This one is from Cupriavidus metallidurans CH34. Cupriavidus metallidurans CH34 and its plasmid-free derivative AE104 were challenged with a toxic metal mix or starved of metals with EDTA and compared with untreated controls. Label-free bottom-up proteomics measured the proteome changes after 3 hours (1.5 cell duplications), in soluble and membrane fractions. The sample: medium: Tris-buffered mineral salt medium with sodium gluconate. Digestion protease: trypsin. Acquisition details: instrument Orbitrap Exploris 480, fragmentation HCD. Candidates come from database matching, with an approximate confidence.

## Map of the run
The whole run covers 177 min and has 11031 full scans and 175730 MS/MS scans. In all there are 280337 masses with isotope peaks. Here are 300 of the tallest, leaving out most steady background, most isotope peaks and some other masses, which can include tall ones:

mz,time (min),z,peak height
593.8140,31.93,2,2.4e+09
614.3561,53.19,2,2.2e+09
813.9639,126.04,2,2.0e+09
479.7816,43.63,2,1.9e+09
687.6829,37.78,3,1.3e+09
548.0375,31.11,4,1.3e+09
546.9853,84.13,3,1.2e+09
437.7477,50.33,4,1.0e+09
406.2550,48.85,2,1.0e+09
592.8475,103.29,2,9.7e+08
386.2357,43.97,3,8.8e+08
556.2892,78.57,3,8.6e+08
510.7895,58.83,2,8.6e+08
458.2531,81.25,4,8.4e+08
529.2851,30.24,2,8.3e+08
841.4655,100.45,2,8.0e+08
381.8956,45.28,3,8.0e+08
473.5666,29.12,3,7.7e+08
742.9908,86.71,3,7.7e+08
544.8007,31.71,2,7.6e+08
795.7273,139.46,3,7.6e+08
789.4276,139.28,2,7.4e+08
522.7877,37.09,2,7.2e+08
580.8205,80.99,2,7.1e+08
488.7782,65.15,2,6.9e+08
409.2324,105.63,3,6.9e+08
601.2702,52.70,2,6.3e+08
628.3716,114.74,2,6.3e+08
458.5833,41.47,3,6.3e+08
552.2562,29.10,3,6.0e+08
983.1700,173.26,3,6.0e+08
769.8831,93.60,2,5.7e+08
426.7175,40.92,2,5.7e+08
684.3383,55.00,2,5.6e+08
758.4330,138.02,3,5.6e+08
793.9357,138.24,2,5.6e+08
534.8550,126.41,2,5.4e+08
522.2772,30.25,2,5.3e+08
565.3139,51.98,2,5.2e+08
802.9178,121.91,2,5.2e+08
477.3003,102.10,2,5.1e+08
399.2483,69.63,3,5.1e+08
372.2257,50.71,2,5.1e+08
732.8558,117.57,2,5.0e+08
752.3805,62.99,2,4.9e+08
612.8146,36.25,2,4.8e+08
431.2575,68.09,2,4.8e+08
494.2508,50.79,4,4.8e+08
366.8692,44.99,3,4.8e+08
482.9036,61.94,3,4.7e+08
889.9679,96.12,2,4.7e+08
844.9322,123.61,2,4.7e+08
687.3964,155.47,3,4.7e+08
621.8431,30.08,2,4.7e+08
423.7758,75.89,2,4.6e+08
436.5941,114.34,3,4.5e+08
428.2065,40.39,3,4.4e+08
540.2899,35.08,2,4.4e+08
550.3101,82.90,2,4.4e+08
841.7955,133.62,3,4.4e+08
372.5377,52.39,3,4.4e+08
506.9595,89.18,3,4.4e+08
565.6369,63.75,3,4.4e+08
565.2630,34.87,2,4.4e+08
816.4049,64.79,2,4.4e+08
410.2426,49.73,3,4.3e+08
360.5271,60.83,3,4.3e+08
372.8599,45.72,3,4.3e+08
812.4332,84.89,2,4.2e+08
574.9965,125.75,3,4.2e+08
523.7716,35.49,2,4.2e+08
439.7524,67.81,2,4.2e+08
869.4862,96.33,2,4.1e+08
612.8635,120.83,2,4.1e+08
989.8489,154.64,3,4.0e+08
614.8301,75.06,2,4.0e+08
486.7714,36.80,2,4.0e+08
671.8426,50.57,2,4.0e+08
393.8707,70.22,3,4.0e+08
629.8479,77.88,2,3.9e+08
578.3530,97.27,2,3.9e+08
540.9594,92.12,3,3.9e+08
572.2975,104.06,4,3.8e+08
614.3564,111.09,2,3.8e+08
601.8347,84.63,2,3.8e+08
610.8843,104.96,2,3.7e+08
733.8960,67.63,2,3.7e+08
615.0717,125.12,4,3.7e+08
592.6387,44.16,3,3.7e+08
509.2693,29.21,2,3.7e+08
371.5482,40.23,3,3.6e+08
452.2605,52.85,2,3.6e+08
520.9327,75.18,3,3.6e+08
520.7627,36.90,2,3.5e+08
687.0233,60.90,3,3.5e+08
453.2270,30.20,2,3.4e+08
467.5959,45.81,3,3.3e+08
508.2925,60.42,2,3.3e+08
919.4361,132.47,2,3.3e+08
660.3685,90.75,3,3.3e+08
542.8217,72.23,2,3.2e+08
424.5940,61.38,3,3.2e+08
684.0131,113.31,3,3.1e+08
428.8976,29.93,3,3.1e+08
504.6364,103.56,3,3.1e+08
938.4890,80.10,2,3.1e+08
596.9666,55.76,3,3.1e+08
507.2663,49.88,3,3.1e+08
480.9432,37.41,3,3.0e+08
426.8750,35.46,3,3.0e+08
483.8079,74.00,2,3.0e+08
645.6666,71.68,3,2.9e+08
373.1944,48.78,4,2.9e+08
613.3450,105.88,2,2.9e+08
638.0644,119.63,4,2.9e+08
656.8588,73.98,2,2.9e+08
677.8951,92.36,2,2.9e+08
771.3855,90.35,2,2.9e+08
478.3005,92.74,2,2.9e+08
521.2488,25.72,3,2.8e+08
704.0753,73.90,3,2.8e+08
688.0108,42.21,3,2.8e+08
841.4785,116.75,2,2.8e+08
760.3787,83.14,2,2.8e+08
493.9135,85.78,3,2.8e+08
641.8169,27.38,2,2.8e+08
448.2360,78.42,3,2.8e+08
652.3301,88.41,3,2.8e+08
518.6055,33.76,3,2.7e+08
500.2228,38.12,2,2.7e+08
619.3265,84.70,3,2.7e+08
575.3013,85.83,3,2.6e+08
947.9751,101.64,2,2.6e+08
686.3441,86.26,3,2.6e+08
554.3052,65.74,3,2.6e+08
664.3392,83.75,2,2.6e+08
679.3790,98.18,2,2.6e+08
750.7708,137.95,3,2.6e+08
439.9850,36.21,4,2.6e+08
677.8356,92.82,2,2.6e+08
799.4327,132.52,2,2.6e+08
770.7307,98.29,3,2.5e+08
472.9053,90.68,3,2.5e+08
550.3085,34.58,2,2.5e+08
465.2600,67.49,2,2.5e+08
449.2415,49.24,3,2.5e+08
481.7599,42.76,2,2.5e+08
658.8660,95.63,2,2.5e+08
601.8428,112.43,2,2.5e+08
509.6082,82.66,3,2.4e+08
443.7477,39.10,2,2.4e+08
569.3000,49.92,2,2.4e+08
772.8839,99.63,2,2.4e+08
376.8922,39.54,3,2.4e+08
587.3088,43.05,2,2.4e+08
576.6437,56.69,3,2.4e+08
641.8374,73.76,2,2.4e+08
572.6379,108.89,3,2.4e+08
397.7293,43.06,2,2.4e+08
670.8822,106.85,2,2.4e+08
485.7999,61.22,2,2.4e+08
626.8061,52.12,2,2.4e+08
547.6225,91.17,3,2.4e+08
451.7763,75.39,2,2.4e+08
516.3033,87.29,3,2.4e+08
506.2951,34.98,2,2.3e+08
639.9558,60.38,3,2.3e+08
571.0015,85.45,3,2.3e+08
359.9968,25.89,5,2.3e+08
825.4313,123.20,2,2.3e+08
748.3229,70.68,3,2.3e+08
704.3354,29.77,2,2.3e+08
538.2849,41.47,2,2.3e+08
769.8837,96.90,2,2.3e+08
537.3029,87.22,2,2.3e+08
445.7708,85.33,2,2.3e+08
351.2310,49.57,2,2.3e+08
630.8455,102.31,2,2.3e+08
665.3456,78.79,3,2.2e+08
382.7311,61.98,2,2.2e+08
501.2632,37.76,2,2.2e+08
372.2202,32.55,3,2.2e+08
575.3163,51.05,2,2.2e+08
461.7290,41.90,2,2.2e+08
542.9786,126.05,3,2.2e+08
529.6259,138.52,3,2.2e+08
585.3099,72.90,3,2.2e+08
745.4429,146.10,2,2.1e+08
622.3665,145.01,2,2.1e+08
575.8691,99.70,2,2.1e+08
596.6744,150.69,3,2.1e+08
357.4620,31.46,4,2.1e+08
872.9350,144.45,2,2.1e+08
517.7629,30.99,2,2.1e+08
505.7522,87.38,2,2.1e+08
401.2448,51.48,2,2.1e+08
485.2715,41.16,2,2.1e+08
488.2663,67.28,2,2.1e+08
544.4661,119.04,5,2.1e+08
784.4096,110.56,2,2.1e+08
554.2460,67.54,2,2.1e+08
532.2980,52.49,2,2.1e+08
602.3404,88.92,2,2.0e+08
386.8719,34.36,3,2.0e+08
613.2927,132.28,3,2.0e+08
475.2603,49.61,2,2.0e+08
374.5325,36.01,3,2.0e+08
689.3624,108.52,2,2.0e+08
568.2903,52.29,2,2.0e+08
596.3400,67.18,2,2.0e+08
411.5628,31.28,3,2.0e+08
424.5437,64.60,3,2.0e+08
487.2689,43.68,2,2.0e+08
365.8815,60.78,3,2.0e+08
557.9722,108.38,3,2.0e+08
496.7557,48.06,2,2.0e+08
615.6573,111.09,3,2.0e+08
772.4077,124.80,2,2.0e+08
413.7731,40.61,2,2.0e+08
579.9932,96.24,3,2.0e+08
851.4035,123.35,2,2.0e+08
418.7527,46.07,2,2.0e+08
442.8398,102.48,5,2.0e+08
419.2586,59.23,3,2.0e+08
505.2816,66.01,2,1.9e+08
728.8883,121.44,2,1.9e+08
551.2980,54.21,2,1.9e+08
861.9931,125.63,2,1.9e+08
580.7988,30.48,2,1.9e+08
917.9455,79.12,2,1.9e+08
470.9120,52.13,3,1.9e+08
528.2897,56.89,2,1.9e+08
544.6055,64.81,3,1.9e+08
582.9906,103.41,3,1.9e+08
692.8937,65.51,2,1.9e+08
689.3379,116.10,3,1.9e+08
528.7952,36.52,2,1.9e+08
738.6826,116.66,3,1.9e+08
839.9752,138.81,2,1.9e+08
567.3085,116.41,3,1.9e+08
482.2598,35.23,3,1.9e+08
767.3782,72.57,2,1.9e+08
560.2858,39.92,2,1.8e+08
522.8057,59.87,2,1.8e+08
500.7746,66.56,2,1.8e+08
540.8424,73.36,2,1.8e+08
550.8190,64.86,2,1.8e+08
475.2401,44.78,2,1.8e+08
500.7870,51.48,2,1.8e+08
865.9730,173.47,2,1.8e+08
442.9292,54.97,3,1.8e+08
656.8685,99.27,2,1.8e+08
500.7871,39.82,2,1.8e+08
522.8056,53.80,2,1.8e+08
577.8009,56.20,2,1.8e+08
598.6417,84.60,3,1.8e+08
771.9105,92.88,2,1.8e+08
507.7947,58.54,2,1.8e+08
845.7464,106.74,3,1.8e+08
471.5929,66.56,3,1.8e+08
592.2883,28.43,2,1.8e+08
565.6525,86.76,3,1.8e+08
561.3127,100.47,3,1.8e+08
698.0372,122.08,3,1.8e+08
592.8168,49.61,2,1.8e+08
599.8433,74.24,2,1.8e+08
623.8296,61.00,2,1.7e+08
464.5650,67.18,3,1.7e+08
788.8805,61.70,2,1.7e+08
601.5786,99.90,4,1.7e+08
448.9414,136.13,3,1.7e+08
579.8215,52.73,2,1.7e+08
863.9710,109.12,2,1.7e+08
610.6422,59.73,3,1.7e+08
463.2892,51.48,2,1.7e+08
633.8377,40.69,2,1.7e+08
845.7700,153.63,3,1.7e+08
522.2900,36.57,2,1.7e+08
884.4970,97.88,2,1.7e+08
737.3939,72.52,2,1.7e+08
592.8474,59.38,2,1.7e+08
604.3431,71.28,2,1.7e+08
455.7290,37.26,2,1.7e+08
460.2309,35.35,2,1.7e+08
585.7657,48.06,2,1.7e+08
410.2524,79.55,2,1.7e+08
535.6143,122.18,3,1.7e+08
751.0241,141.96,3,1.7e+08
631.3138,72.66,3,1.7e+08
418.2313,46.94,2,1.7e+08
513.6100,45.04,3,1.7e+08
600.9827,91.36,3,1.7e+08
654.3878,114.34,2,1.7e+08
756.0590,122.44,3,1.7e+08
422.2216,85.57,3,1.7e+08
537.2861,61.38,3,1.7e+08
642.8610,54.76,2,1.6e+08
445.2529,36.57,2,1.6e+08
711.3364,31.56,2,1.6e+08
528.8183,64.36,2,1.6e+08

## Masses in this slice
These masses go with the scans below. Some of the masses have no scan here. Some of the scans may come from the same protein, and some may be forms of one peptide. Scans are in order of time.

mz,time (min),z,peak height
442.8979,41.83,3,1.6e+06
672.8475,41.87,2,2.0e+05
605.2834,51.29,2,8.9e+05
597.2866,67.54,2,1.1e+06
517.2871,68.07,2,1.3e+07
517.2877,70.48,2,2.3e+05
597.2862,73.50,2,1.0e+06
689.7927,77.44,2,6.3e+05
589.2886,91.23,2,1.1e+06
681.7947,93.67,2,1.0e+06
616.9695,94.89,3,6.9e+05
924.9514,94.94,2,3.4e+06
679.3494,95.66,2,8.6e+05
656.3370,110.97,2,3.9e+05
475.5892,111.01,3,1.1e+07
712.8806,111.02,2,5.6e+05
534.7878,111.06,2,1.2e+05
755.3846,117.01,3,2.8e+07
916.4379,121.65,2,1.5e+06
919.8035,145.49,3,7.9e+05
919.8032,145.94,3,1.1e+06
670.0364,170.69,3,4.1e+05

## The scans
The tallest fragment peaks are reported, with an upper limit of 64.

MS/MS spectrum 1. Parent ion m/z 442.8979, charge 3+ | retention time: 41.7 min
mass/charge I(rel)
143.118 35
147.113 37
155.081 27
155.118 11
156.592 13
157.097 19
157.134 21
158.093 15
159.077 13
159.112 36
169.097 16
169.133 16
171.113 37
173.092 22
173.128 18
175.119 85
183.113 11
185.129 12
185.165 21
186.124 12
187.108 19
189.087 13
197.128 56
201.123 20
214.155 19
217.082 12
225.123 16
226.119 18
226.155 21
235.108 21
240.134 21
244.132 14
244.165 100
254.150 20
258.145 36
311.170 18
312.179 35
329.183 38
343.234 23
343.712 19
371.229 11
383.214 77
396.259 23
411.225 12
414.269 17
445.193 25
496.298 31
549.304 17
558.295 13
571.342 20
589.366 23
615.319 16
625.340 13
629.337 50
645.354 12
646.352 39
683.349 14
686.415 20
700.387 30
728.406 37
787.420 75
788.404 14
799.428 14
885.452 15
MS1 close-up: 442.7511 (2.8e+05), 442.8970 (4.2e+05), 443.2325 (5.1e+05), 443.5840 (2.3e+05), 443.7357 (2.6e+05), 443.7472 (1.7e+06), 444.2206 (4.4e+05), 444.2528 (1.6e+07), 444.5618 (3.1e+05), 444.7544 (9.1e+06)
Interpretation: (pyro)-EIDKFSELAHR 40%
Source protein: Ubiquinone biosynthesis O-methyltransferase (ubiG, Q1LQH9), if the peptide is right
Explained peaks:
156.592 → y(2)^2
158.093 → y(1)-NH3
175.119 → y(1)
197.128 → a(2)
225.123 → b(2)
312.179 → y(2)
383.214 → y(3)
496.298 → y(4)
615.319 → b(5)
625.340 → y(5)

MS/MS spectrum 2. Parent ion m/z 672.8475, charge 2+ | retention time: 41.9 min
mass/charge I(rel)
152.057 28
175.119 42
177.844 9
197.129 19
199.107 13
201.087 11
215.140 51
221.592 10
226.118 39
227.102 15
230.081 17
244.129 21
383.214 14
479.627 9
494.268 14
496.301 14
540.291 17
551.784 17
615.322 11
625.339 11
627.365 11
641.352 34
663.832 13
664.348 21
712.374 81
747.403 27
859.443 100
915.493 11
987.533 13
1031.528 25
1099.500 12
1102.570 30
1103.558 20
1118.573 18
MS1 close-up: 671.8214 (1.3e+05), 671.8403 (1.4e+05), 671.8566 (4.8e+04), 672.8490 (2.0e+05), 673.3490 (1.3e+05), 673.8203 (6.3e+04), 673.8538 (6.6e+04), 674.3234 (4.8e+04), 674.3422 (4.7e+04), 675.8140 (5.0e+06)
Interpretation: EIDKFSELAHR 99%
Source protein: Ubiquinone biosynthesis O-methyltransferase (ubiG, Q1LQH9)
Explained peaks:
175.119 → y(1)
215.140 → a(2)
244.129 → internal-DK
383.214 → y(3)
494.268 → y(8)^2
496.301 → y(4)
551.784 → y(9)^2
615.322 → b(5)-H2O
625.339 → y(5)
663.832 → precursor-H2O^2
712.374 → y(6)
859.443 → y(7)
987.533 → y(8)
1102.570 → y(9)

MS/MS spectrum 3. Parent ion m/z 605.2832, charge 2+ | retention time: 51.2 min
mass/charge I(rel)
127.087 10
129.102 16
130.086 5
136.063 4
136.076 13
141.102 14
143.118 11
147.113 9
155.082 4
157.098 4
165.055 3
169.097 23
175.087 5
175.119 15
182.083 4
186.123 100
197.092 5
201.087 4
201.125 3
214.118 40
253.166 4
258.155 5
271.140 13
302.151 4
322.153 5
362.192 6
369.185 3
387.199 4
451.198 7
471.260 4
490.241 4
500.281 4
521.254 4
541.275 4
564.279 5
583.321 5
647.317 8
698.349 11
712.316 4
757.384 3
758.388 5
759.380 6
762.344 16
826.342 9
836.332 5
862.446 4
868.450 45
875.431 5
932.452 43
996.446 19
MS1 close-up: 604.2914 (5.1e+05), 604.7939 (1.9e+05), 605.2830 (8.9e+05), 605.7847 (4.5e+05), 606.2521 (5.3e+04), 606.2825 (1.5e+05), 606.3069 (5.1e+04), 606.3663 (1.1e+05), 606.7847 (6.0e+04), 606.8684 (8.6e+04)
Interpretation: NVGLDM(ox)IEM(ox)R 99%
Source protein: Ubiquinone biosynthesis O-methyltransferase (ubiG, Q1LQH9)
Explained peaks:
129.102 → internal-VG-CO
157.098 → internal-VG
175.119 → y(1)
186.123 → a(2)
197.092 → b(2)-NH3
214.118 → b(2)
258.155 → y(2)-CH4SO
271.140 → b(3)
322.153 → y(2)
387.199 → y(3)-CH4SO
451.198 → y(3)
500.281 → y(4)-CH4SO
564.279 → y(4)
647.317 → y(5)-CH4SO
762.344 → y(6)-CH4SO
826.342 → y(6)
875.431 → y(7)-CH4SO
932.452 → y(8)-CH4SO
996.446 → y(8)

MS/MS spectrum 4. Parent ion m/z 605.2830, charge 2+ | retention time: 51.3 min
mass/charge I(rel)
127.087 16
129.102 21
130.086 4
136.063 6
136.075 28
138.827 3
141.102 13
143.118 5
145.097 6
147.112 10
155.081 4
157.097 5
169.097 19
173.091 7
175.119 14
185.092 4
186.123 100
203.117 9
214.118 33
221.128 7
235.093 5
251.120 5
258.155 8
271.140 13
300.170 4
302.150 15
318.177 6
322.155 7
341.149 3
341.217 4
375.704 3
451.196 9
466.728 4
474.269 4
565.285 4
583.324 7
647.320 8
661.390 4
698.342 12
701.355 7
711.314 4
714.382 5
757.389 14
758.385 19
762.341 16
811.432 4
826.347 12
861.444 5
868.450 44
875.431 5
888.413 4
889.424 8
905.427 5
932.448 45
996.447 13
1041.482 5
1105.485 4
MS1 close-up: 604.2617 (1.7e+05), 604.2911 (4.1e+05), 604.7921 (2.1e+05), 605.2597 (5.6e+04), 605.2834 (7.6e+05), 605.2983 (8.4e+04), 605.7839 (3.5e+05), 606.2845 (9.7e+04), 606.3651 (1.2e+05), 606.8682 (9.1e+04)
The same precursor as scan 3 and at about the same time. Shared peaks include that scan's b(2), b(3), y(1), y(2), y(3), y(6) and y(8).
Interpretation: NVGLDM(ox)IEM(ox)R 99%
Source protein: Ubiquinone biosynthesis O-methyltransferase (ubiG, Q1LQH9)
Explained peaks:
175.119 → y(1)
186.123 → a(2)
214.118 → b(2)
258.155 → y(2)-CH4SO
271.140 → b(3)
322.155 → y(2)
451.196 → y(3)
647.320 → y(5)-CH4SO
711.314 → y(5)
762.341 → y(6)-CH4SO
826.347 → y(6)
875.431 → y(7)-CH4SO
888.413 → b(8)
932.448 → y(8)-CH4SO
996.447 → y(8)

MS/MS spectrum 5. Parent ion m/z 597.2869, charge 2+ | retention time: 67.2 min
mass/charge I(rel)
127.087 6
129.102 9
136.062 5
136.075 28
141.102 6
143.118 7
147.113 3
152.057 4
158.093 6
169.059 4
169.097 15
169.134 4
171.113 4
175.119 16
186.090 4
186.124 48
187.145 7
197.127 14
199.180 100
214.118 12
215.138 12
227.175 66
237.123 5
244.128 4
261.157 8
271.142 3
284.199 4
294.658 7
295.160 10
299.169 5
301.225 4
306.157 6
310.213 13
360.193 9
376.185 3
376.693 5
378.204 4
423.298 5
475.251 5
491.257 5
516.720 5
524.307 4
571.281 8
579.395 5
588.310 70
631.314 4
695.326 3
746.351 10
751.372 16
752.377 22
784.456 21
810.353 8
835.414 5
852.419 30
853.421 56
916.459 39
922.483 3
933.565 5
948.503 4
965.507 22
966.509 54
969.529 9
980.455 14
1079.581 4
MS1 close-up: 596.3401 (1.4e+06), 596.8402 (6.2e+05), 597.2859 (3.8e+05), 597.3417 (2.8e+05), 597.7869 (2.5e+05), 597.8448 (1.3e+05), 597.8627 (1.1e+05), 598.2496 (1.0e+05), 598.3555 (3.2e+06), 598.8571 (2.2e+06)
Compared with scan 4, this peptide measures about 15.99 Da lighter. Shared peaks include that scan's b(2), b(3) and y(1). Shifted by that mass: that scan's y(2) to 306.157, y(5) to 695.326, y(6) to 810.353, y(8) to 980.455.
Interpretation: NVGLDM(ox)IEMR 90%
Source protein: Ubiquinone biosynthesis O-methyltransferase (ubiG, Q1LQH9)
Explained peaks:
158.093 → y(1)-NH3
175.119 → y(1)
186.124 → a(2)
214.118 → b(2)
271.142 → b(3)
306.157 → y(2)
695.326 → y(5)
746.351 → y(6)-CH4SO
810.353 → y(6)
916.459 → y(8)-CH4SO
980.455 → y(8)
Likely interfering peptide: LIITYPASTGR [z=2] - b(2) 227.175, y(5) 491.257, y(6) 588.310, y(7) 751.372, y(8) 852.419, y(9) 965.507

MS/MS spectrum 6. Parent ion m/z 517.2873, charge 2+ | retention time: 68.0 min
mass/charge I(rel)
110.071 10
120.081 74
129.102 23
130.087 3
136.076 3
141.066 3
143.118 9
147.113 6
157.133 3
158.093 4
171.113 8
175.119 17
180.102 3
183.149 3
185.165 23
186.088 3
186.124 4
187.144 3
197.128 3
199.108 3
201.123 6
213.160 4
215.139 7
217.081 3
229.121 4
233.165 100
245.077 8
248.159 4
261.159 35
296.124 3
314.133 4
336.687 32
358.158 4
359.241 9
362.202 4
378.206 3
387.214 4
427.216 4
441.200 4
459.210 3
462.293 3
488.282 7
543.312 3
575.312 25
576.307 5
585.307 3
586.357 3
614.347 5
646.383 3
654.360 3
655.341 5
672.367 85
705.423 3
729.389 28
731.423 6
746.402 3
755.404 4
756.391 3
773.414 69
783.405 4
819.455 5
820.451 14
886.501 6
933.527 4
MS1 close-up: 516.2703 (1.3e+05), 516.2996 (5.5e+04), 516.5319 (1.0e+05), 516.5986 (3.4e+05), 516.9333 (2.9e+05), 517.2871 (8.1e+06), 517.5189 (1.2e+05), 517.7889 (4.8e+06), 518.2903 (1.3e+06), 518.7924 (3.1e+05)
Interpretation: FITPSELAR 99%
Source protein: Ubiquinone biosynthesis O-methyltransferase (ubiG, Q1LQH9)
Explained peaks:
120.081 → F immonium
158.093 → y(1)-NH3
171.113 → internal-TP-CO
175.119 → y(1)
187.144 → internal-IT-CO
197.128 → internal-IT-H2O
199.108 → internal-TP
215.139 → internal-IT
217.081 → internal-SE
233.165 → a(2)
261.159 → b(2)
296.124 → internal-PSE-H2O
314.133 → internal-PSE
336.687 → y(6)^2
359.241 → y(3)
378.206 → y(7)-H2O^2
387.214 → y(7)^2
427.216 → internal-PSEL
488.282 → y(4)
575.312 → y(5)
654.360 → y(6)-H2O
655.341 → y(6)-NH3
672.367 → y(6)
755.404 → y(7)-H2O
756.391 → y(7)-NH3
773.414 → y(7)
886.501 → y(8)

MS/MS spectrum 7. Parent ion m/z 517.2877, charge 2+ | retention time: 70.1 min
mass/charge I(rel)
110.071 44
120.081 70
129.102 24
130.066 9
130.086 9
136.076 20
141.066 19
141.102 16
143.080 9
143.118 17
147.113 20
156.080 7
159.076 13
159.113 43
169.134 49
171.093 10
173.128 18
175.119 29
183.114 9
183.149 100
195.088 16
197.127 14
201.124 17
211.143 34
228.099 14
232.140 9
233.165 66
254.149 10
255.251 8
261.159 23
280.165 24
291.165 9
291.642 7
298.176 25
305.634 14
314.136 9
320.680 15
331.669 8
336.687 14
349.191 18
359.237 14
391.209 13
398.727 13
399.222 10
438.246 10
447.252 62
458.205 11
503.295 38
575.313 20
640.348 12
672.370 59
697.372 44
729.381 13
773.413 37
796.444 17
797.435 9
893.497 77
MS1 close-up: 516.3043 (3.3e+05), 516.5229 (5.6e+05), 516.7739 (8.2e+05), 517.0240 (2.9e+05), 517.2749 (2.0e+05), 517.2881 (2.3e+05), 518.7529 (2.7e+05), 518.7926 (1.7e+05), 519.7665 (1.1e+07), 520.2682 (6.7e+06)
Same precursor as scan 6, but 2 min later. Shared peaks include that scan's b(2), y(1), y(3), y(5), y(6), y(6)^2 and y(7).
Interpretation: FITPSELAR 98%
Source protein: Ubiquinone biosynthesis O-methyltransferase (ubiG, Q1LQH9)
Explained peaks:
120.081 → F immonium
175.119 → y(1)
233.165 → a(2)
261.159 → b(2)
314.136 → internal-PSE
336.687 → y(6)^2
359.237 → y(3)
399.222 → internal-ITPS
575.313 → y(5)
672.370 → y(6)
773.413 → y(7)

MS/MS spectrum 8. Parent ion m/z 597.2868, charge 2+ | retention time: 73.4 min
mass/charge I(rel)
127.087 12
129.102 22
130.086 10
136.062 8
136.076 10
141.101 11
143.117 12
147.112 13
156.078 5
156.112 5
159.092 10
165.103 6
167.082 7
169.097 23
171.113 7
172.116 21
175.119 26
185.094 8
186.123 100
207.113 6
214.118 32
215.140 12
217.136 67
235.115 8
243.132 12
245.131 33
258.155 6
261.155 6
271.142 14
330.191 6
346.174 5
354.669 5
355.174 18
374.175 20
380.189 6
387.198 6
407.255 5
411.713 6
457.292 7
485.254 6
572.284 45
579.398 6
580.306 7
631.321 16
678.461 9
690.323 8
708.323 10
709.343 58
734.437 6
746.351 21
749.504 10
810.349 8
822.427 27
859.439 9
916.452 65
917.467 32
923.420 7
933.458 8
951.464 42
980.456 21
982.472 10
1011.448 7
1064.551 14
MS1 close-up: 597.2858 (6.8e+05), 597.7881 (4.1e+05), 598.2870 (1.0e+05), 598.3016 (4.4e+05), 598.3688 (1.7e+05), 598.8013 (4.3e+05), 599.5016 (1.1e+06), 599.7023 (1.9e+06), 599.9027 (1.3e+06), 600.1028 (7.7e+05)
The same precursor as scan 5, but 6 min later. Recurring here: scan 5's b(2), b(3), y(1), y(6) and y(8).
Interpretation: NVGLDM(ox)IEMR 65%; alternatively NVGLDMIEM(ox)R 25%
The site of the modification is ambiguous.
Source protein: Ubiquinone biosynthesis O-methyltransferase (ubiG, Q1LQH9)
Explained peaks under the best match:
175.119 → y(1)
186.123 → a(2)
214.118 → b(2)
271.142 → b(3)
631.321 → y(5)-CH4SO
746.351 → y(6)-CH4SO
810.349 → y(6)
859.439 → y(7)-CH4SO
916.452 → y(8)-CH4SO
980.456 → y(8)

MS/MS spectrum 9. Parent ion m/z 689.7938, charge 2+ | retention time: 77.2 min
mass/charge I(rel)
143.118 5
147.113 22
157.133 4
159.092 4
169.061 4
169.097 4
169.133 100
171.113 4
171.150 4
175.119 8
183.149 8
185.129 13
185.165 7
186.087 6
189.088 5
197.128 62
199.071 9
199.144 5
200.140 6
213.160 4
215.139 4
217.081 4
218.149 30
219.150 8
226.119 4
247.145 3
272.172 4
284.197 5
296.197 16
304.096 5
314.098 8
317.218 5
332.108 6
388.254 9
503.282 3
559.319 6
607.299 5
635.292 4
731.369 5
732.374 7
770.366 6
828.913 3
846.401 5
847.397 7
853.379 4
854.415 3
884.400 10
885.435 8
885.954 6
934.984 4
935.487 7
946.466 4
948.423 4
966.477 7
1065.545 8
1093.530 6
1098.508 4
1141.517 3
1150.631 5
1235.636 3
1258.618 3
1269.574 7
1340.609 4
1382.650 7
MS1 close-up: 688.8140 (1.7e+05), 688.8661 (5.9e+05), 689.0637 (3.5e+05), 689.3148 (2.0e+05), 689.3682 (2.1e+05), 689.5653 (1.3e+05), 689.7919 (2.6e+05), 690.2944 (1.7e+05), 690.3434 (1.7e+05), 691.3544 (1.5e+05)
Interpretation: DTDVNYMM(ox)AFR 50%; alternatively DTDVNYM(ox)MAFR 40%
The site of the modification is ambiguous.
Source protein: Ubiquinone biosynthesis O-methyltransferase (ubiG, Q1LQH9)
Explained peaks under the best match:
175.119 → y(1)
189.088 → a(2)
199.071 → b(2)-H2O
217.081 → b(2)
314.098 → b(3)-H2O
332.108 → b(3)
607.299 → y(5)-CH4SO
770.366 → y(6)-CH4SO
948.423 → y(7)
1098.508 → y(9)-CH4SO

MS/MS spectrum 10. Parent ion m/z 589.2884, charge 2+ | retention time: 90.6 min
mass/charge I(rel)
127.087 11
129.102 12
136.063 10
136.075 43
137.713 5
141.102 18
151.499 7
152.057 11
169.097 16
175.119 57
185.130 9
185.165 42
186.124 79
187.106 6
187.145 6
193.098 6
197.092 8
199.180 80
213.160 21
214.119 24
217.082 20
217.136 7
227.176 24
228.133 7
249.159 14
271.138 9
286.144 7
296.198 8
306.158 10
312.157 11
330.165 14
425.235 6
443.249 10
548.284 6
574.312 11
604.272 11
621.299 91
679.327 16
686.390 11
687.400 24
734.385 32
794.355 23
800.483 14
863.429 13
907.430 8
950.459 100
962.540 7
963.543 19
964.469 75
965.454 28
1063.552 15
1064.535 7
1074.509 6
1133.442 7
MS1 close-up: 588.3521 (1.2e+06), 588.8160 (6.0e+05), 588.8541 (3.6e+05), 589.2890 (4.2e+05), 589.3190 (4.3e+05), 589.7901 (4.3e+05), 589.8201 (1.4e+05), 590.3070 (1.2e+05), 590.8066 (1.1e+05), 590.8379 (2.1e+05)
Against scan 5, this peptide measures about 16.00 Da lighter. The peaks in common include that scan's b(2), b(3), y(1) and y(2). Moved by the same mass: scan 5's y(5) to 679.327, y(6) to 794.355, y(8) to 964.469.
Interpretation: NVGLDMIEMR 99%
Source protein: Ubiquinone biosynthesis O-methyltransferase (ubiG, Q1LQH9)
Explained peaks:
175.119 → y(1)
186.124 → a(2)
197.092 → b(2)-NH3
214.119 → b(2)
271.138 → b(3)
306.158 → y(2)
548.284 → y(4)
679.327 → y(5)
794.355 → y(6)
907.430 → y(7)
964.469 → y(8)

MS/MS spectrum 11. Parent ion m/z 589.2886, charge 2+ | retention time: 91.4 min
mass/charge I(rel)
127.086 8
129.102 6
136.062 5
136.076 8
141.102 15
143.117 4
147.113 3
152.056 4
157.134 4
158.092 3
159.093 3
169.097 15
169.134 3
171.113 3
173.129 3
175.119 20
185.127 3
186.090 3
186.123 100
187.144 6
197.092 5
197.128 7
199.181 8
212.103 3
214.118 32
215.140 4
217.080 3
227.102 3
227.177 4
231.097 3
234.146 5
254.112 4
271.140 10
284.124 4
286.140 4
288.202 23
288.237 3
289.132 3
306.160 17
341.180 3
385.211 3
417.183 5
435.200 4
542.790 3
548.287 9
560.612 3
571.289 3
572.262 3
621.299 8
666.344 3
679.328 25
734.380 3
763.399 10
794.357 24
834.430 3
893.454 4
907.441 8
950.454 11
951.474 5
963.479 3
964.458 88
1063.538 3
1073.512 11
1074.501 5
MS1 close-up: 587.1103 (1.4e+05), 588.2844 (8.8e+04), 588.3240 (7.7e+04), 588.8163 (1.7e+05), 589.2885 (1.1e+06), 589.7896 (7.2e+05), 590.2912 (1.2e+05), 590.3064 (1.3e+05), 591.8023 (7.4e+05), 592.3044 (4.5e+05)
Same precursor as scan 10. Recurring here: that scan's b(3), y(1), y(2), y(4), y(5), y(6), y(7) and y(8).
Interpretation: NVGLDMIEMR 99%
Source protein: Ubiquinone biosynthesis O-methyltransferase (ubiG, Q1LQH9)
Explained peaks:
143.117 → internal-GL-CO
158.092 → y(1)-NH3
171.113 → internal-GL
175.119 → y(1)
186.123 → a(2)
197.092 → b(2)-NH3
214.118 → b(2)
254.112 → b(3)-NH3
271.140 → b(3)
286.140 → internal-GLD
289.132 → y(2)-NH3
306.160 → y(2)
385.211 → internal-VGLD
417.183 → internal-GLDM
435.200 → y(3)
548.287 → y(4)
679.328 → y(5)
794.357 → y(6)
907.441 → y(7)
964.458 → y(8)
1063.538 → y(9)

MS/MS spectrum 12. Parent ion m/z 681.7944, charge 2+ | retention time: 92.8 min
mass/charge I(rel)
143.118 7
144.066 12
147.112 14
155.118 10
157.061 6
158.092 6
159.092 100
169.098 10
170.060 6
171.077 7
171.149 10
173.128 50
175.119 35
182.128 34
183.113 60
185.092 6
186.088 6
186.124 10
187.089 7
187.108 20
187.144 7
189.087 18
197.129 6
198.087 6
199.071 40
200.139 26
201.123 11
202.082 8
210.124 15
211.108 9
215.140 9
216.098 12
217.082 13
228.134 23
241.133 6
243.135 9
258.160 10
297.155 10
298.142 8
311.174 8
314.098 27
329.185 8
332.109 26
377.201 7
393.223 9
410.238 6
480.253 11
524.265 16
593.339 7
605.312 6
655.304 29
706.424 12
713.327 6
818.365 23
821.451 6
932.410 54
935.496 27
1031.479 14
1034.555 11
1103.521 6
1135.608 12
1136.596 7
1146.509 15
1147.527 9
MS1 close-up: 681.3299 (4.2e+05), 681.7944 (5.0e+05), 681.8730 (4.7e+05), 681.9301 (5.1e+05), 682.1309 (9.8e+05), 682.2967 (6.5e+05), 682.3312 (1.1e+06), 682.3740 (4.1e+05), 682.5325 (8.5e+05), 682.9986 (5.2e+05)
Interpretation: DTDVNYMMAFR 99%
Source protein: Ubiquinone biosynthesis O-methyltransferase (ubiG, Q1LQH9)
Explained peaks:
158.092 → y(1)-NH3
175.119 → y(1)
189.087 → a(2)
199.071 → b(2)-H2O
217.082 → b(2)
314.098 → b(3)-H2O
332.109 → b(3)
393.223 → y(3)
524.265 → y(4)
655.304 → y(5)
818.365 → y(6)
932.410 → y(7)
1031.479 → y(8)
1146.509 → y(9)
Likely interfering peptide: INTVNDLIAYAR [z=2] - b(2) 228.134, b(3) 329.185, y(4) 480.253, y(5) 593.339, y(6) 706.424, y(7) 821.451, y(8) 935.496, y(10) 1135.608

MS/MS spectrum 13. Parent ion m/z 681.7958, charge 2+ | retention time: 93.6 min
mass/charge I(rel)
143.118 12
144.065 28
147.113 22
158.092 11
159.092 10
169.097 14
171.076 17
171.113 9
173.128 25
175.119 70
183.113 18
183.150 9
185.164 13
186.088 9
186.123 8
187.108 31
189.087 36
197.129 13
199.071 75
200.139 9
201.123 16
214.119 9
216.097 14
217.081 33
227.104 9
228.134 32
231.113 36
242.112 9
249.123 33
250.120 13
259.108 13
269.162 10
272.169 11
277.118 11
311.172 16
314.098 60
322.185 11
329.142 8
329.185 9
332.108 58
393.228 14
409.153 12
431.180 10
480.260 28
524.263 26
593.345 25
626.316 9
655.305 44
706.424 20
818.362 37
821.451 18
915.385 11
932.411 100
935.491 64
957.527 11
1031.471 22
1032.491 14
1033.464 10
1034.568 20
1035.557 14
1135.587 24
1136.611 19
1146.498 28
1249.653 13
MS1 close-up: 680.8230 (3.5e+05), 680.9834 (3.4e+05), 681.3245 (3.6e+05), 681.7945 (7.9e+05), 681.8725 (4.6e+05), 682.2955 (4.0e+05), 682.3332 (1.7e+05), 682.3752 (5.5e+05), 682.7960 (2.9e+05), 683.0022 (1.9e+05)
The same precursor as scan 12. Shared peaks include scan 12's y(1), y(3), y(4), y(5), y(6), y(7), y(8) and y(9).
Interpretation: DTDVNYMMAFR 99%
Source protein: Ubiquinone biosynthesis O-methyltransferase (ubiG, Q1LQH9)
Explained peaks:
158.092 → y(1)-NH3
175.119 → y(1)
186.123 → internal-VN-CO
189.087 → a(2)
199.071 → b(2)-H2O
214.119 → internal-VN
217.081 → b(2)
314.098 → b(3)-H2O
322.185 → y(2)
329.142 → internal-DVN
332.108 → b(3)
393.228 → y(3)
409.153 → internal-NYM
431.180 → b(4)
524.263 → y(4)
655.305 → y(5)
818.362 → y(6)
915.385 → y(7)-NH3
932.411 → y(7)
1031.471 → y(8)
1146.498 → y(9)
Likely interfering peptide: INTVNDLIAYAR [z=2] - b(2) 228.134, y(6) 706.424, y(7) 821.451, y(8) 935.491, y(9) 1034.568, y(11) 1249.653

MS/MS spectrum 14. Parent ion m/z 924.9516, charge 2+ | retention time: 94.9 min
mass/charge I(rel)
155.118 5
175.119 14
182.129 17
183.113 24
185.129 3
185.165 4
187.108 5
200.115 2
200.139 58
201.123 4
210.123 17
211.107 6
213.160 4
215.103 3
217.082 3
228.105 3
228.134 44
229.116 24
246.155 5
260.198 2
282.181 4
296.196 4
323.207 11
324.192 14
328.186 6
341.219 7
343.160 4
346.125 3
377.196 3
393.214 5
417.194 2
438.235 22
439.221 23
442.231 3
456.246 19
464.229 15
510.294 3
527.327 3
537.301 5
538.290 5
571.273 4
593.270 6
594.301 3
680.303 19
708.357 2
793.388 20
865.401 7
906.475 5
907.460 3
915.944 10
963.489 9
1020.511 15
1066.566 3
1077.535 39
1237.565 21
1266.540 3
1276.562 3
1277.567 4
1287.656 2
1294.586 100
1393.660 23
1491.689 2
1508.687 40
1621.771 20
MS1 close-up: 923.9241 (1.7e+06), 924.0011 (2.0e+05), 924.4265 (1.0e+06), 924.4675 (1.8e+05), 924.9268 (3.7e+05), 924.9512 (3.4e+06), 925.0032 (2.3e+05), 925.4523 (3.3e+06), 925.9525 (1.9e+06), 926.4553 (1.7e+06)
Interpretation: QVIDVGC(cam)GGGILSESMAR 99%
Source protein: Ubiquinone biosynthesis O-methyltransferase (ubiG, Q1LQH9)
Explained peaks:
175.119 → y(1)
183.113 → internal-LS-H2O
185.165 → internal-VI-CO
187.108 → internal-DV-CO
200.139 → a(2)
201.123 → internal-LS
210.123 → b(2)-H2O
211.107 → b(2)-NH3
213.160 → internal-VI
215.103 → internal-DV
217.082 → internal-SE
228.134 → b(2)
229.116 → internal-ID
246.155 → y(2)
323.207 → b(3)-H2O
324.192 → b(3)-NH3
328.186 → internal-VID
341.219 → b(3)
377.196 → y(3)
417.194 → internal-LSES
438.235 → b(4)-H2O
439.221 → b(4)-NH3
456.246 → b(4)
464.229 → y(4)
537.301 → b(5)-H2O
538.290 → b(5)-NH3
593.270 → y(5)
680.303 → y(6)
793.388 → y(7)
906.475 → y(8)
915.944 → precursor-H2O^2
963.489 → y(9)
1020.511 → y(10)
1077.535 → y(11)
1237.565 → y(12)
1276.562 → y(13)-H2O
1277.567 → y(13)-NH3
1294.586 → y(13)
1393.660 → y(14)
1508.687 → y(15)
1621.771 → y(16)

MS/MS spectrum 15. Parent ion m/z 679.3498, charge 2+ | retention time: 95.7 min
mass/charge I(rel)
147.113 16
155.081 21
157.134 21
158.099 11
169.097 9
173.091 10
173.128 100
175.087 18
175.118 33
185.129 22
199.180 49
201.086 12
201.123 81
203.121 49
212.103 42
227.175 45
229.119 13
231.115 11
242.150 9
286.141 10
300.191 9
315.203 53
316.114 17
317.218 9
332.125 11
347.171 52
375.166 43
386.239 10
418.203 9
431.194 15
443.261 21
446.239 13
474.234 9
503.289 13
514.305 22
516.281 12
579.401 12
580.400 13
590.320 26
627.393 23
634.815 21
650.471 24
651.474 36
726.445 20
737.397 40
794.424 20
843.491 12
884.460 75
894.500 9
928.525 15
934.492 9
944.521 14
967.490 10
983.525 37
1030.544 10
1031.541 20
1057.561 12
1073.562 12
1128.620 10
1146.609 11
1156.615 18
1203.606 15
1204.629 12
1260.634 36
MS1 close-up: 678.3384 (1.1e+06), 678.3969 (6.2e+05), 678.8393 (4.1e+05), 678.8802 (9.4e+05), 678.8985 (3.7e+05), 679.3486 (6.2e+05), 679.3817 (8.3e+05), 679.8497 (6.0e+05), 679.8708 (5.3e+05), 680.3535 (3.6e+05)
Interpretation: PGGYVFFSTINR 99%
Source protein: Ubiquinone biosynthesis O-methyltransferase (ubiG, Q1LQH9)
Explained peaks:
155.081 → b(2)
175.118 → y(1)
212.103 → b(3)
347.171 → a(4)
375.166 → b(4)
446.239 → a(5)
474.234 → b(5)
503.289 → y(4)
590.320 → y(5)
737.397 → y(6)
884.460 → y(7)
983.525 → y(8)
1146.609 → y(9)
1203.606 → y(10)
1260.634 → y(11)

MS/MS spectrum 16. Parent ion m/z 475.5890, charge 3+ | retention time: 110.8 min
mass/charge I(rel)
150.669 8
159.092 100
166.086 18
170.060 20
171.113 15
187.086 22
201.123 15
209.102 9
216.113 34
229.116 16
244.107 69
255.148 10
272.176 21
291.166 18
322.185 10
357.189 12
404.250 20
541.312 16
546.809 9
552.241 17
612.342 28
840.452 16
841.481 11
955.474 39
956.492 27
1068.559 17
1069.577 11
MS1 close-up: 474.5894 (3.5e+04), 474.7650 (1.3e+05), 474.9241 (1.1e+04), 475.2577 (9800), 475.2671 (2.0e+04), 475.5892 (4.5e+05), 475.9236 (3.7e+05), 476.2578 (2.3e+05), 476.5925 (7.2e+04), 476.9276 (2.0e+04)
Interpretation: LGWIDDIAHLSGK 99%
Source protein: Ubiquinone biosynthesis O-methyltransferase (ubiG, Q1LQH9)
Explained peaks:
159.092 → W immonium
171.113 → b(2)
201.123 → internal-LS
209.102 → internal-AH
216.113 → internal-GW-CO
229.116 → internal-ID
244.107 → internal-GW
291.166 → y(3)
322.185 → internal-IAH
357.189 → b(3)
404.250 → y(4)
541.312 → y(5)
612.342 → y(6)
840.452 → y(8)
955.474 → y(9)
1068.559 → y(10)

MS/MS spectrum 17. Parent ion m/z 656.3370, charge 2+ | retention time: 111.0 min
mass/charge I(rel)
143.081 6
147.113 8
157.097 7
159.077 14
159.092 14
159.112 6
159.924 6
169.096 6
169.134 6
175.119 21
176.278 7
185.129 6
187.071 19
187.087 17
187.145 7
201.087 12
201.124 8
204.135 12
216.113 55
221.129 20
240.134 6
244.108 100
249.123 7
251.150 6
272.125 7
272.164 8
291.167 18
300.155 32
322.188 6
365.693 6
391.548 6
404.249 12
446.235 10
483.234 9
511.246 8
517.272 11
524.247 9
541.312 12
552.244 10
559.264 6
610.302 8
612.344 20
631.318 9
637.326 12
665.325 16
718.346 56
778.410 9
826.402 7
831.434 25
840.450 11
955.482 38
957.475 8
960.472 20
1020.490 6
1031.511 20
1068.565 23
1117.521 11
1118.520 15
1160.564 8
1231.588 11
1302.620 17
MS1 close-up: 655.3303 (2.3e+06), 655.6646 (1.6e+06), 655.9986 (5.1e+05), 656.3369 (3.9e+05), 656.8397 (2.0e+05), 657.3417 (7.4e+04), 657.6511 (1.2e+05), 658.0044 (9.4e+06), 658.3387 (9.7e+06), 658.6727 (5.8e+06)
Against scan 16, this peptide measures about 113.09 Da lighter. The peaks in common include scan 16's y(3), y(4), y(5), y(6), y(8), y(9) and y(10). Moved by the same mass: that scan's b(3) to 244.108 (b(2) here).
Interpretation: GWIDDIAHLSGK 99%
Source protein: Ubiquinone biosynthesis O-methyltransferase (ubiG, Q1LQH9)
Explained peaks:
147.113 → y(1)
159.092 → W immonium
204.135 → y(2)
216.113 → a(2)
244.108 → b(2)
291.167 → y(3)
300.155 → internal-DIA
322.188 → internal-IAH
404.249 → y(4)
541.312 → y(5)
612.344 → y(6)
840.450 → y(8)
955.482 → y(9)
1068.565 → y(10)

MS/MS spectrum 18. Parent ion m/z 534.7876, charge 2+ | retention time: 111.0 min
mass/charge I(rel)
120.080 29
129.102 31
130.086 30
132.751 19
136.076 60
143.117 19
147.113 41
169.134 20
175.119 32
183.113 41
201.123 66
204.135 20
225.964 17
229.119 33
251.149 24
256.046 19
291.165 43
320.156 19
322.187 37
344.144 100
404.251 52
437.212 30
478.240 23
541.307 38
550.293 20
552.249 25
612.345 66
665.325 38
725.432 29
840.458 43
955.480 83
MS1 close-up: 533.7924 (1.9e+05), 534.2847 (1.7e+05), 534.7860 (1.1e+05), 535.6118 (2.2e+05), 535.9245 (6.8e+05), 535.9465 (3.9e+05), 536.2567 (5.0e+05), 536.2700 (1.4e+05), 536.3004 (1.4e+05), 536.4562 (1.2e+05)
Compared with scan 17, the neutral mass is about 243.10 Da lighter. The peaks in common include that scan's y(1), y(2), y(3), y(4), y(5), y(6), y(8) and y(9).
Interpretation: IDDIAHLSGK 99%
Source protein: Ubiquinone biosynthesis O-methyltransferase (ubiG, Q1LQH9)
Explained peaks:
129.102 → y(1)-H2O
130.086 → y(1)-NH3
147.113 → y(1)
201.123 → a(2)
204.135 → y(2)
229.119 → b(2)
251.149 → internal-HL
291.165 → y(3)
322.187 → internal-IAH
344.144 → b(3)
404.251 → y(4)
437.212 → internal-DIAH
478.240 → y(9)^2
541.307 → y(5)
612.345 → y(6)
665.325 → b(6)
725.432 → y(7)
840.458 → y(8)
955.480 → y(9)

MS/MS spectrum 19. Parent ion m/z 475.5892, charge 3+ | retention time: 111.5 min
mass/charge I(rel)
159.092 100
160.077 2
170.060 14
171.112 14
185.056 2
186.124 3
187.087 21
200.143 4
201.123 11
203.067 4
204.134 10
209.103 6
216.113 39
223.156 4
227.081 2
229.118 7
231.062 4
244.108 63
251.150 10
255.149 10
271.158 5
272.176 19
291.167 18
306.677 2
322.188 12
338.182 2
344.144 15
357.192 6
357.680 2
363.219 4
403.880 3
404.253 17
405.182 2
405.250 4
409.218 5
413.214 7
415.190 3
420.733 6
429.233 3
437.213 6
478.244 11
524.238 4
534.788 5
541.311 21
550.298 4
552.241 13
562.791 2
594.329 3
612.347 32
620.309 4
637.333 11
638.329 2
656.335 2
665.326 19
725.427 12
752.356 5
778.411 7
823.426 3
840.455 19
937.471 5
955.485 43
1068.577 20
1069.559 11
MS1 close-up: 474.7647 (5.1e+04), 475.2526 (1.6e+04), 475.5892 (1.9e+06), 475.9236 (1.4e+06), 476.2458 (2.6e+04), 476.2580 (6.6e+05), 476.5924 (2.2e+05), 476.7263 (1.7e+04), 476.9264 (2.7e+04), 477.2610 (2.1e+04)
Same precursor as scan 16. Shared peaks include that scan's b(3), y(3), y(4), y(5), y(6), y(8), y(9) and y(10).
Interpretation: LGWIDDIAHLSGK 99%
Source protein: Ubiquinone biosynthesis O-methyltransferase (ubiG, Q1LQH9)
Explained peaks:
159.092 → W immonium
171.112 → b(2)
186.124 → y(2)-H2O
201.123 → internal-LS
203.067 → internal-DD-CO
204.134 → y(2)
209.103 → internal-AH
216.113 → internal-GW-CO
223.156 → internal-HL-CO
229.118 → internal-ID
231.062 → internal-DD
244.108 → internal-GW
251.150 → internal-HL
271.158 → y(5)^2
291.167 → y(3)
306.677 → y(6)^2
322.188 → internal-IAH
338.182 → internal-HLS
344.144 → internal-IDD
357.192 → b(3)
363.219 → y(7)^2
404.253 → y(4)
409.218 → internal-AHLS
420.733 → y(8)^2
437.213 → internal-DIAH
478.244 → y(9)^2
534.788 → y(10)^2
541.311 → y(5)
594.329 → y(6)-H2O
612.347 → y(6)
656.335 → y(12)^2
725.427 → y(7)
823.426 → y(8)-NH3
840.455 → y(8)
937.471 → y(9)-H2O
955.485 → y(9)
1068.577 → y(10)

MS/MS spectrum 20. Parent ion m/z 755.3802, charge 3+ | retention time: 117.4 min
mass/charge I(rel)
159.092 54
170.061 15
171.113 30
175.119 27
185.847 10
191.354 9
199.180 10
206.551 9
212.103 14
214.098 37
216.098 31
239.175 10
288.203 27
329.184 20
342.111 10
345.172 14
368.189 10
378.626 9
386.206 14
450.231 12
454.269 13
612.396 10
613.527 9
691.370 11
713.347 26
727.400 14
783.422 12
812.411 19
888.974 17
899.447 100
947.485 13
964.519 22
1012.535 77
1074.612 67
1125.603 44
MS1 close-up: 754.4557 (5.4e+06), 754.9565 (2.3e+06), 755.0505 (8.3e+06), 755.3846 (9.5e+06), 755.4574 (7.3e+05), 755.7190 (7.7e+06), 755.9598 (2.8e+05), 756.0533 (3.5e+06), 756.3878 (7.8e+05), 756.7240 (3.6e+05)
Interpretation: WWDPNSEFKPLHDLNPLR 90%
Source protein: Ubiquinone biosynthesis O-methyltransferase (ubiG, Q1LQH9)
Explained peaks:
159.092 → W immonium
175.119 → y(1)
288.203 → y(2)
345.172 → a(2)
727.400 → y(6)
783.422 → y(13)^2
888.974 → y(15)^2
1074.612 → y(9)

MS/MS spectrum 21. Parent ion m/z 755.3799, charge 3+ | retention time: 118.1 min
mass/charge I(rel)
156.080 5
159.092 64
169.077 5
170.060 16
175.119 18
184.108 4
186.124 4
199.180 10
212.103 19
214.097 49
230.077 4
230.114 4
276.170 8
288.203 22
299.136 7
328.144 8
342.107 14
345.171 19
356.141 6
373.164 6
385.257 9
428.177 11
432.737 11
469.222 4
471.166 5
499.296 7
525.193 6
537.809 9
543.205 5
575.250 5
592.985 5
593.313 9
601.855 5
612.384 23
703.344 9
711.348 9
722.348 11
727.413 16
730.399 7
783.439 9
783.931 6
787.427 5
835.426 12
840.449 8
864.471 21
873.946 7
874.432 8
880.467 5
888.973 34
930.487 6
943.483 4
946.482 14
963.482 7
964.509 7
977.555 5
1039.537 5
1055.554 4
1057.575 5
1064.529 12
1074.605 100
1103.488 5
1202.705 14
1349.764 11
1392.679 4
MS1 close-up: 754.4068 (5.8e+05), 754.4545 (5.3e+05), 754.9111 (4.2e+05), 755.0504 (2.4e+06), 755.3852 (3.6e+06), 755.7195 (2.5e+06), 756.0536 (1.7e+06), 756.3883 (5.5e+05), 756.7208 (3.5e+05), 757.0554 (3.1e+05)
Same precursor as scan 20. The peaks in common include scan 20's y(1), y(2), y(6), y(9), y(13)^2 and y(15)^2.
Interpretation: WWDPNSEFKPLHDLNPLR 99%
Source protein: Ubiquinone biosynthesis O-methyltransferase (ubiG, Q1LQH9)
Explained peaks:
159.092 → W immonium
175.119 → y(1)
184.108 → internal-PN-CO
212.103 → internal-PN
276.170 → internal-FK
288.203 → y(2)
299.136 → internal-PNS
345.171 → a(2)
373.164 → b(2)
385.257 → y(3)
428.177 → internal-PNSE
432.737 → y(7)^2
499.296 → y(4)
537.809 → y(9)^2
575.250 → internal-PNSEF
592.985 → y(15)^3
601.855 → y(10)^2
612.384 → y(5)
703.344 → internal-PNSEFK
727.413 → y(6)
783.439 → y(13)^2
840.449 → y(14)^2
864.471 → y(7)
880.467 → y(15)-NH3^2
888.973 → y(15)^2
946.482 → y(16)^2
977.555 → y(8)
1039.537 → y(17)^2
1057.575 → y(9)-NH3
1074.605 → y(9)
1202.705 → y(10)
1349.764 → y(11)

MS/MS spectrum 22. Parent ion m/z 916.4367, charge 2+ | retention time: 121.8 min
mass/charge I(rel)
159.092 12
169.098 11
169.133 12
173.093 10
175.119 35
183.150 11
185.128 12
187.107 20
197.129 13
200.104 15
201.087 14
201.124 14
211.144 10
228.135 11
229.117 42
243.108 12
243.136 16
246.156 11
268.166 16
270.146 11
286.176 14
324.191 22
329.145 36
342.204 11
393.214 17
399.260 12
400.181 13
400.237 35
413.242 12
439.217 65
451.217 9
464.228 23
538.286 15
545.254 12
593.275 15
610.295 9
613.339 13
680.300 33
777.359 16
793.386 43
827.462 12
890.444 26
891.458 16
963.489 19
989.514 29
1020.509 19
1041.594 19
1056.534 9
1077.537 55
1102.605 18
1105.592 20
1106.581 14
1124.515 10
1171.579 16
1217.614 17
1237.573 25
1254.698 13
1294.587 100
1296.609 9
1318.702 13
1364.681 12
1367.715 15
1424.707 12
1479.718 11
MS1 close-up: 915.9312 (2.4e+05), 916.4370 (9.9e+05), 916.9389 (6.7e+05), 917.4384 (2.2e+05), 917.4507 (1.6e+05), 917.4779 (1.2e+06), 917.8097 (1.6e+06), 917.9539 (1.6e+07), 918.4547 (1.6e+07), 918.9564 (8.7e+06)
Against scan 14, the neutral mass is about 17.03 Da lighter. Recurring here: scan 14's y(5), y(6), y(7), y(9), y(10), y(11), y(12) and y(13). Moved by the same mass: scan 14's b(3) to 324.191, b(4) to 439.217.
Interpretation: (pyro)-QVIDVGC(cam)GGGILSESMAR 99%
Source protein: Ubiquinone biosynthesis O-methyltransferase (ubiG, Q1LQH9)
Explained peaks:
175.119 → y(1)
228.135 → internal-GGI
246.156 → y(2)
324.191 → b(3)
439.217 → b(4)
464.228 → y(4)
538.286 → b(5)
593.275 → y(5)
680.300 → y(6)
793.386 → y(7)
963.489 → y(9)
1020.509 → y(10)
1077.537 → y(11)
1237.573 → y(12)
1294.587 → y(13)

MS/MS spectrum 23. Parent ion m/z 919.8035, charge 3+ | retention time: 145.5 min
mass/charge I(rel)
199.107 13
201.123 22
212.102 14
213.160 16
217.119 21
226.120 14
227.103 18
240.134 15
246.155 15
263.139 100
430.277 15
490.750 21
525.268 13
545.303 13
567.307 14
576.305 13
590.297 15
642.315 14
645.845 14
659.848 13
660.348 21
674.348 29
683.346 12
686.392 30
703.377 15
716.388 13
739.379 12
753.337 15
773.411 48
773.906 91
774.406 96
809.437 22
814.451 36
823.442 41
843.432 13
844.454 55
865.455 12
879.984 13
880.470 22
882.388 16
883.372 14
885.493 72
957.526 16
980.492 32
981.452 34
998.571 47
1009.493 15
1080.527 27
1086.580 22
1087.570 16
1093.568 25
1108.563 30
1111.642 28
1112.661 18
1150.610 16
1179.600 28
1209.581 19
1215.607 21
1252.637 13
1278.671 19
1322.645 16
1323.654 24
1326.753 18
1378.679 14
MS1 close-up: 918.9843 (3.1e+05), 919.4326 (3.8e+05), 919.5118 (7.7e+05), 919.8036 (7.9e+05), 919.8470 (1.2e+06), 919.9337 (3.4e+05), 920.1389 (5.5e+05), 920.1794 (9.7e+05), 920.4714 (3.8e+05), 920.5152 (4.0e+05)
Interpretation: VADLHSLESGVAVTYEEIAVEDLAAR 99%
Source protein: Ubiquinone biosynthesis O-methyltransferase (ubiG, Q1LQH9)
Explained peaks:
246.155 → y(2)
430.277 → y(4)
545.303 → y(5)
590.297 → b(12)^2
674.348 → y(6)
773.411 → y(7)
844.454 → y(8)
865.455 → b(8)
957.526 → y(9)
1009.493 → b(10)
1086.580 → y(10)
1108.563 → b(11)
1179.600 → b(12)
1215.607 → y(11)
1278.671 → b(13)
1378.679 → y(12)

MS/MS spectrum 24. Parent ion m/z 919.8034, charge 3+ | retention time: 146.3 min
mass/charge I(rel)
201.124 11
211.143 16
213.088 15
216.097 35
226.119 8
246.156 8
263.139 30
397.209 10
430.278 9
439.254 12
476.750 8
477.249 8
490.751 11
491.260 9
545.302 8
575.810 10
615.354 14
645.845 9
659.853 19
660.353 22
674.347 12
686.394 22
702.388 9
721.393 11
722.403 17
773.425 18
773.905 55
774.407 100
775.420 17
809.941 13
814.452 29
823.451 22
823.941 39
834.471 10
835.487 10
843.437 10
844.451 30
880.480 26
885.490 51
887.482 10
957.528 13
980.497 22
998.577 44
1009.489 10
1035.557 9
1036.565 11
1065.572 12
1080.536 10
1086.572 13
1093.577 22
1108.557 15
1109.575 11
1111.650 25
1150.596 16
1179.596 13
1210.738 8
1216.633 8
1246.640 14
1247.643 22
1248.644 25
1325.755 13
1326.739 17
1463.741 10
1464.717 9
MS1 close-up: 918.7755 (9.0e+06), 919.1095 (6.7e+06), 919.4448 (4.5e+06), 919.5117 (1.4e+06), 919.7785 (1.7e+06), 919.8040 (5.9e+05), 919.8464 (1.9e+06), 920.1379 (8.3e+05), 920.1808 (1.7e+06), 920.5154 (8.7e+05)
The same precursor as scan 23. The peaks in common include that scan's b(12), y(2), y(4), y(5), y(6), y(8), y(9) and y(10).
Interpretation: VADLHSLESGVAVTYEEIAVEDLAAR 90%
Source protein: Ubiquinone biosynthesis O-methyltransferase (ubiG, Q1LQH9)
Explained peaks:
246.156 → y(2)
430.278 → y(4)
545.302 → y(5)
674.347 → y(6)
844.451 → y(8)
957.528 → y(9)
1009.489 → b(10)
1086.572 → y(10)
1108.557 → b(11)
1179.596 → b(12)

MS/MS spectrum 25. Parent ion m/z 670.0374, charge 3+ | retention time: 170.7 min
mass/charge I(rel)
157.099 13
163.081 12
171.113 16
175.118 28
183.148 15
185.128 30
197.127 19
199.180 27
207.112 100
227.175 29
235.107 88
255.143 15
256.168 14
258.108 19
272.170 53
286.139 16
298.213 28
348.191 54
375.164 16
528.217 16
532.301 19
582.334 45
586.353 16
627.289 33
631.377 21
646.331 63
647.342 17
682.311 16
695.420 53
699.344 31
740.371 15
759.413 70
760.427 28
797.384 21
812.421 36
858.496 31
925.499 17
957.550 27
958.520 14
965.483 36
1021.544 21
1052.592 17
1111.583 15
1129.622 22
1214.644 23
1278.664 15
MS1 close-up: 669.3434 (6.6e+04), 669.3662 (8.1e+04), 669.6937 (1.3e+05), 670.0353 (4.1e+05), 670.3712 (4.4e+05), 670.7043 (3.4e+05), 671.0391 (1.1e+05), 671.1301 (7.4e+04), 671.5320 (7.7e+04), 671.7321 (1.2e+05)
Interpretation: AYLLAVVGAEYVLNM(ox)LPR 99%
Source protein: Ubiquinone biosynthesis O-methyltransferase (ubiG, Q1LQH9)
Explained peaks:
171.113 → internal-AV
175.118 → y(1)
185.128 → internal-LA
199.180 → internal-LL-CO
207.112 → a(2)
227.175 → internal-LL
235.107 → b(2)
255.143 → y(2)-NH3
258.108 → internal-GAE
272.170 → y(2)
298.213 → internal-LLA
348.191 → b(3)
582.334 → y(5)-CH4SO
631.377 → b(6)
646.331 → y(5)
695.420 → y(6)-CH4SO
759.413 → y(6)
858.496 → b(9)
957.550 → y(8)-CH4SO
1021.544 → y(8)
1214.644 → y(11)-CH4SO
Likely interfering peptide: HFDQVIGVSVLLSVDNHK [z=3] - b(4) 528.217, b(5) 627.289, b(6) 740.371, b(7) 797.384, y(7) 812.421, y(8) 925.499

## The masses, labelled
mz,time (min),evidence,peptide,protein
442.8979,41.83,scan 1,(pyro)-EIDKFSELAHR (only a guess),"ubiG, if the peptide is right"
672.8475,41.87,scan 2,EIDKFSELAHR,ubiG
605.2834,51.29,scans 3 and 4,NVGLDM(ox)IEM(ox)R,ubiG
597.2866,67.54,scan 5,NVGLDM(ox)IEMR,ubiG
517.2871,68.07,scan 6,FITPSELAR,ubiG
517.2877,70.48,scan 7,FITPSELAR,ubiG
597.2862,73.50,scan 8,NVGLDM(ox)IEMR (site uncertain),ubiG
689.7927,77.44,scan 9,DTDVNYMM(ox)AFR (site uncertain),ubiG
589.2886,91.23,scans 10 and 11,NVGLDMIEMR,ubiG
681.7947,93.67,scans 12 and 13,DTDVNYMMAFR,ubiG
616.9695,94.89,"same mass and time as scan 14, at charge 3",QVIDVGC(cam)GGGILSESMAR,ubiG
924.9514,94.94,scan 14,QVIDVGC(cam)GGGILSESMAR,ubiG
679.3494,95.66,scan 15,PGGYVFFSTINR,ubiG
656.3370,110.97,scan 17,GWIDDIAHLSGK,ubiG
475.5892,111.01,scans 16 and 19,LGWIDDIAHLSGK,ubiG
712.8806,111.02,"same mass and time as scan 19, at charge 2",LGWIDDIAHLSGK,ubiG
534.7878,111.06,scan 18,IDDIAHLSGK,ubiG
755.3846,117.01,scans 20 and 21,WWDPNSEFKPLHDLNPLR,ubiG
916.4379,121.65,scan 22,(pyro)-QVIDVGC(cam)GGGILSESMAR,ubiG
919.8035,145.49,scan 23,VADLHSLESGVAVTYEEIAVEDLAAR,ubiG
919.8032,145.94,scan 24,VADLHSLESGVAVTYEEIAVEDLAAR,ubiG
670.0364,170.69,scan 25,AYLLAVVGAEYVLNM(ox)LPR,ubiG

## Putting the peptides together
- Scans 2, 3, 4, 5, 6, 7, 8, 9, 10, 11, 12, 13, 14, 15, 16, 17, 18, 19, 20, 21, 22, 23, 24 and 25: 12 peptides of Ubiquinone biosynthesis O-methyltransferase (ubiG, Q1LQH9). These scans cover residues 24-83, 100-125, 158-169, 173-190, 198-206, 210-219 and 235-245 of its 247 residues. Scan 1 may belong here too.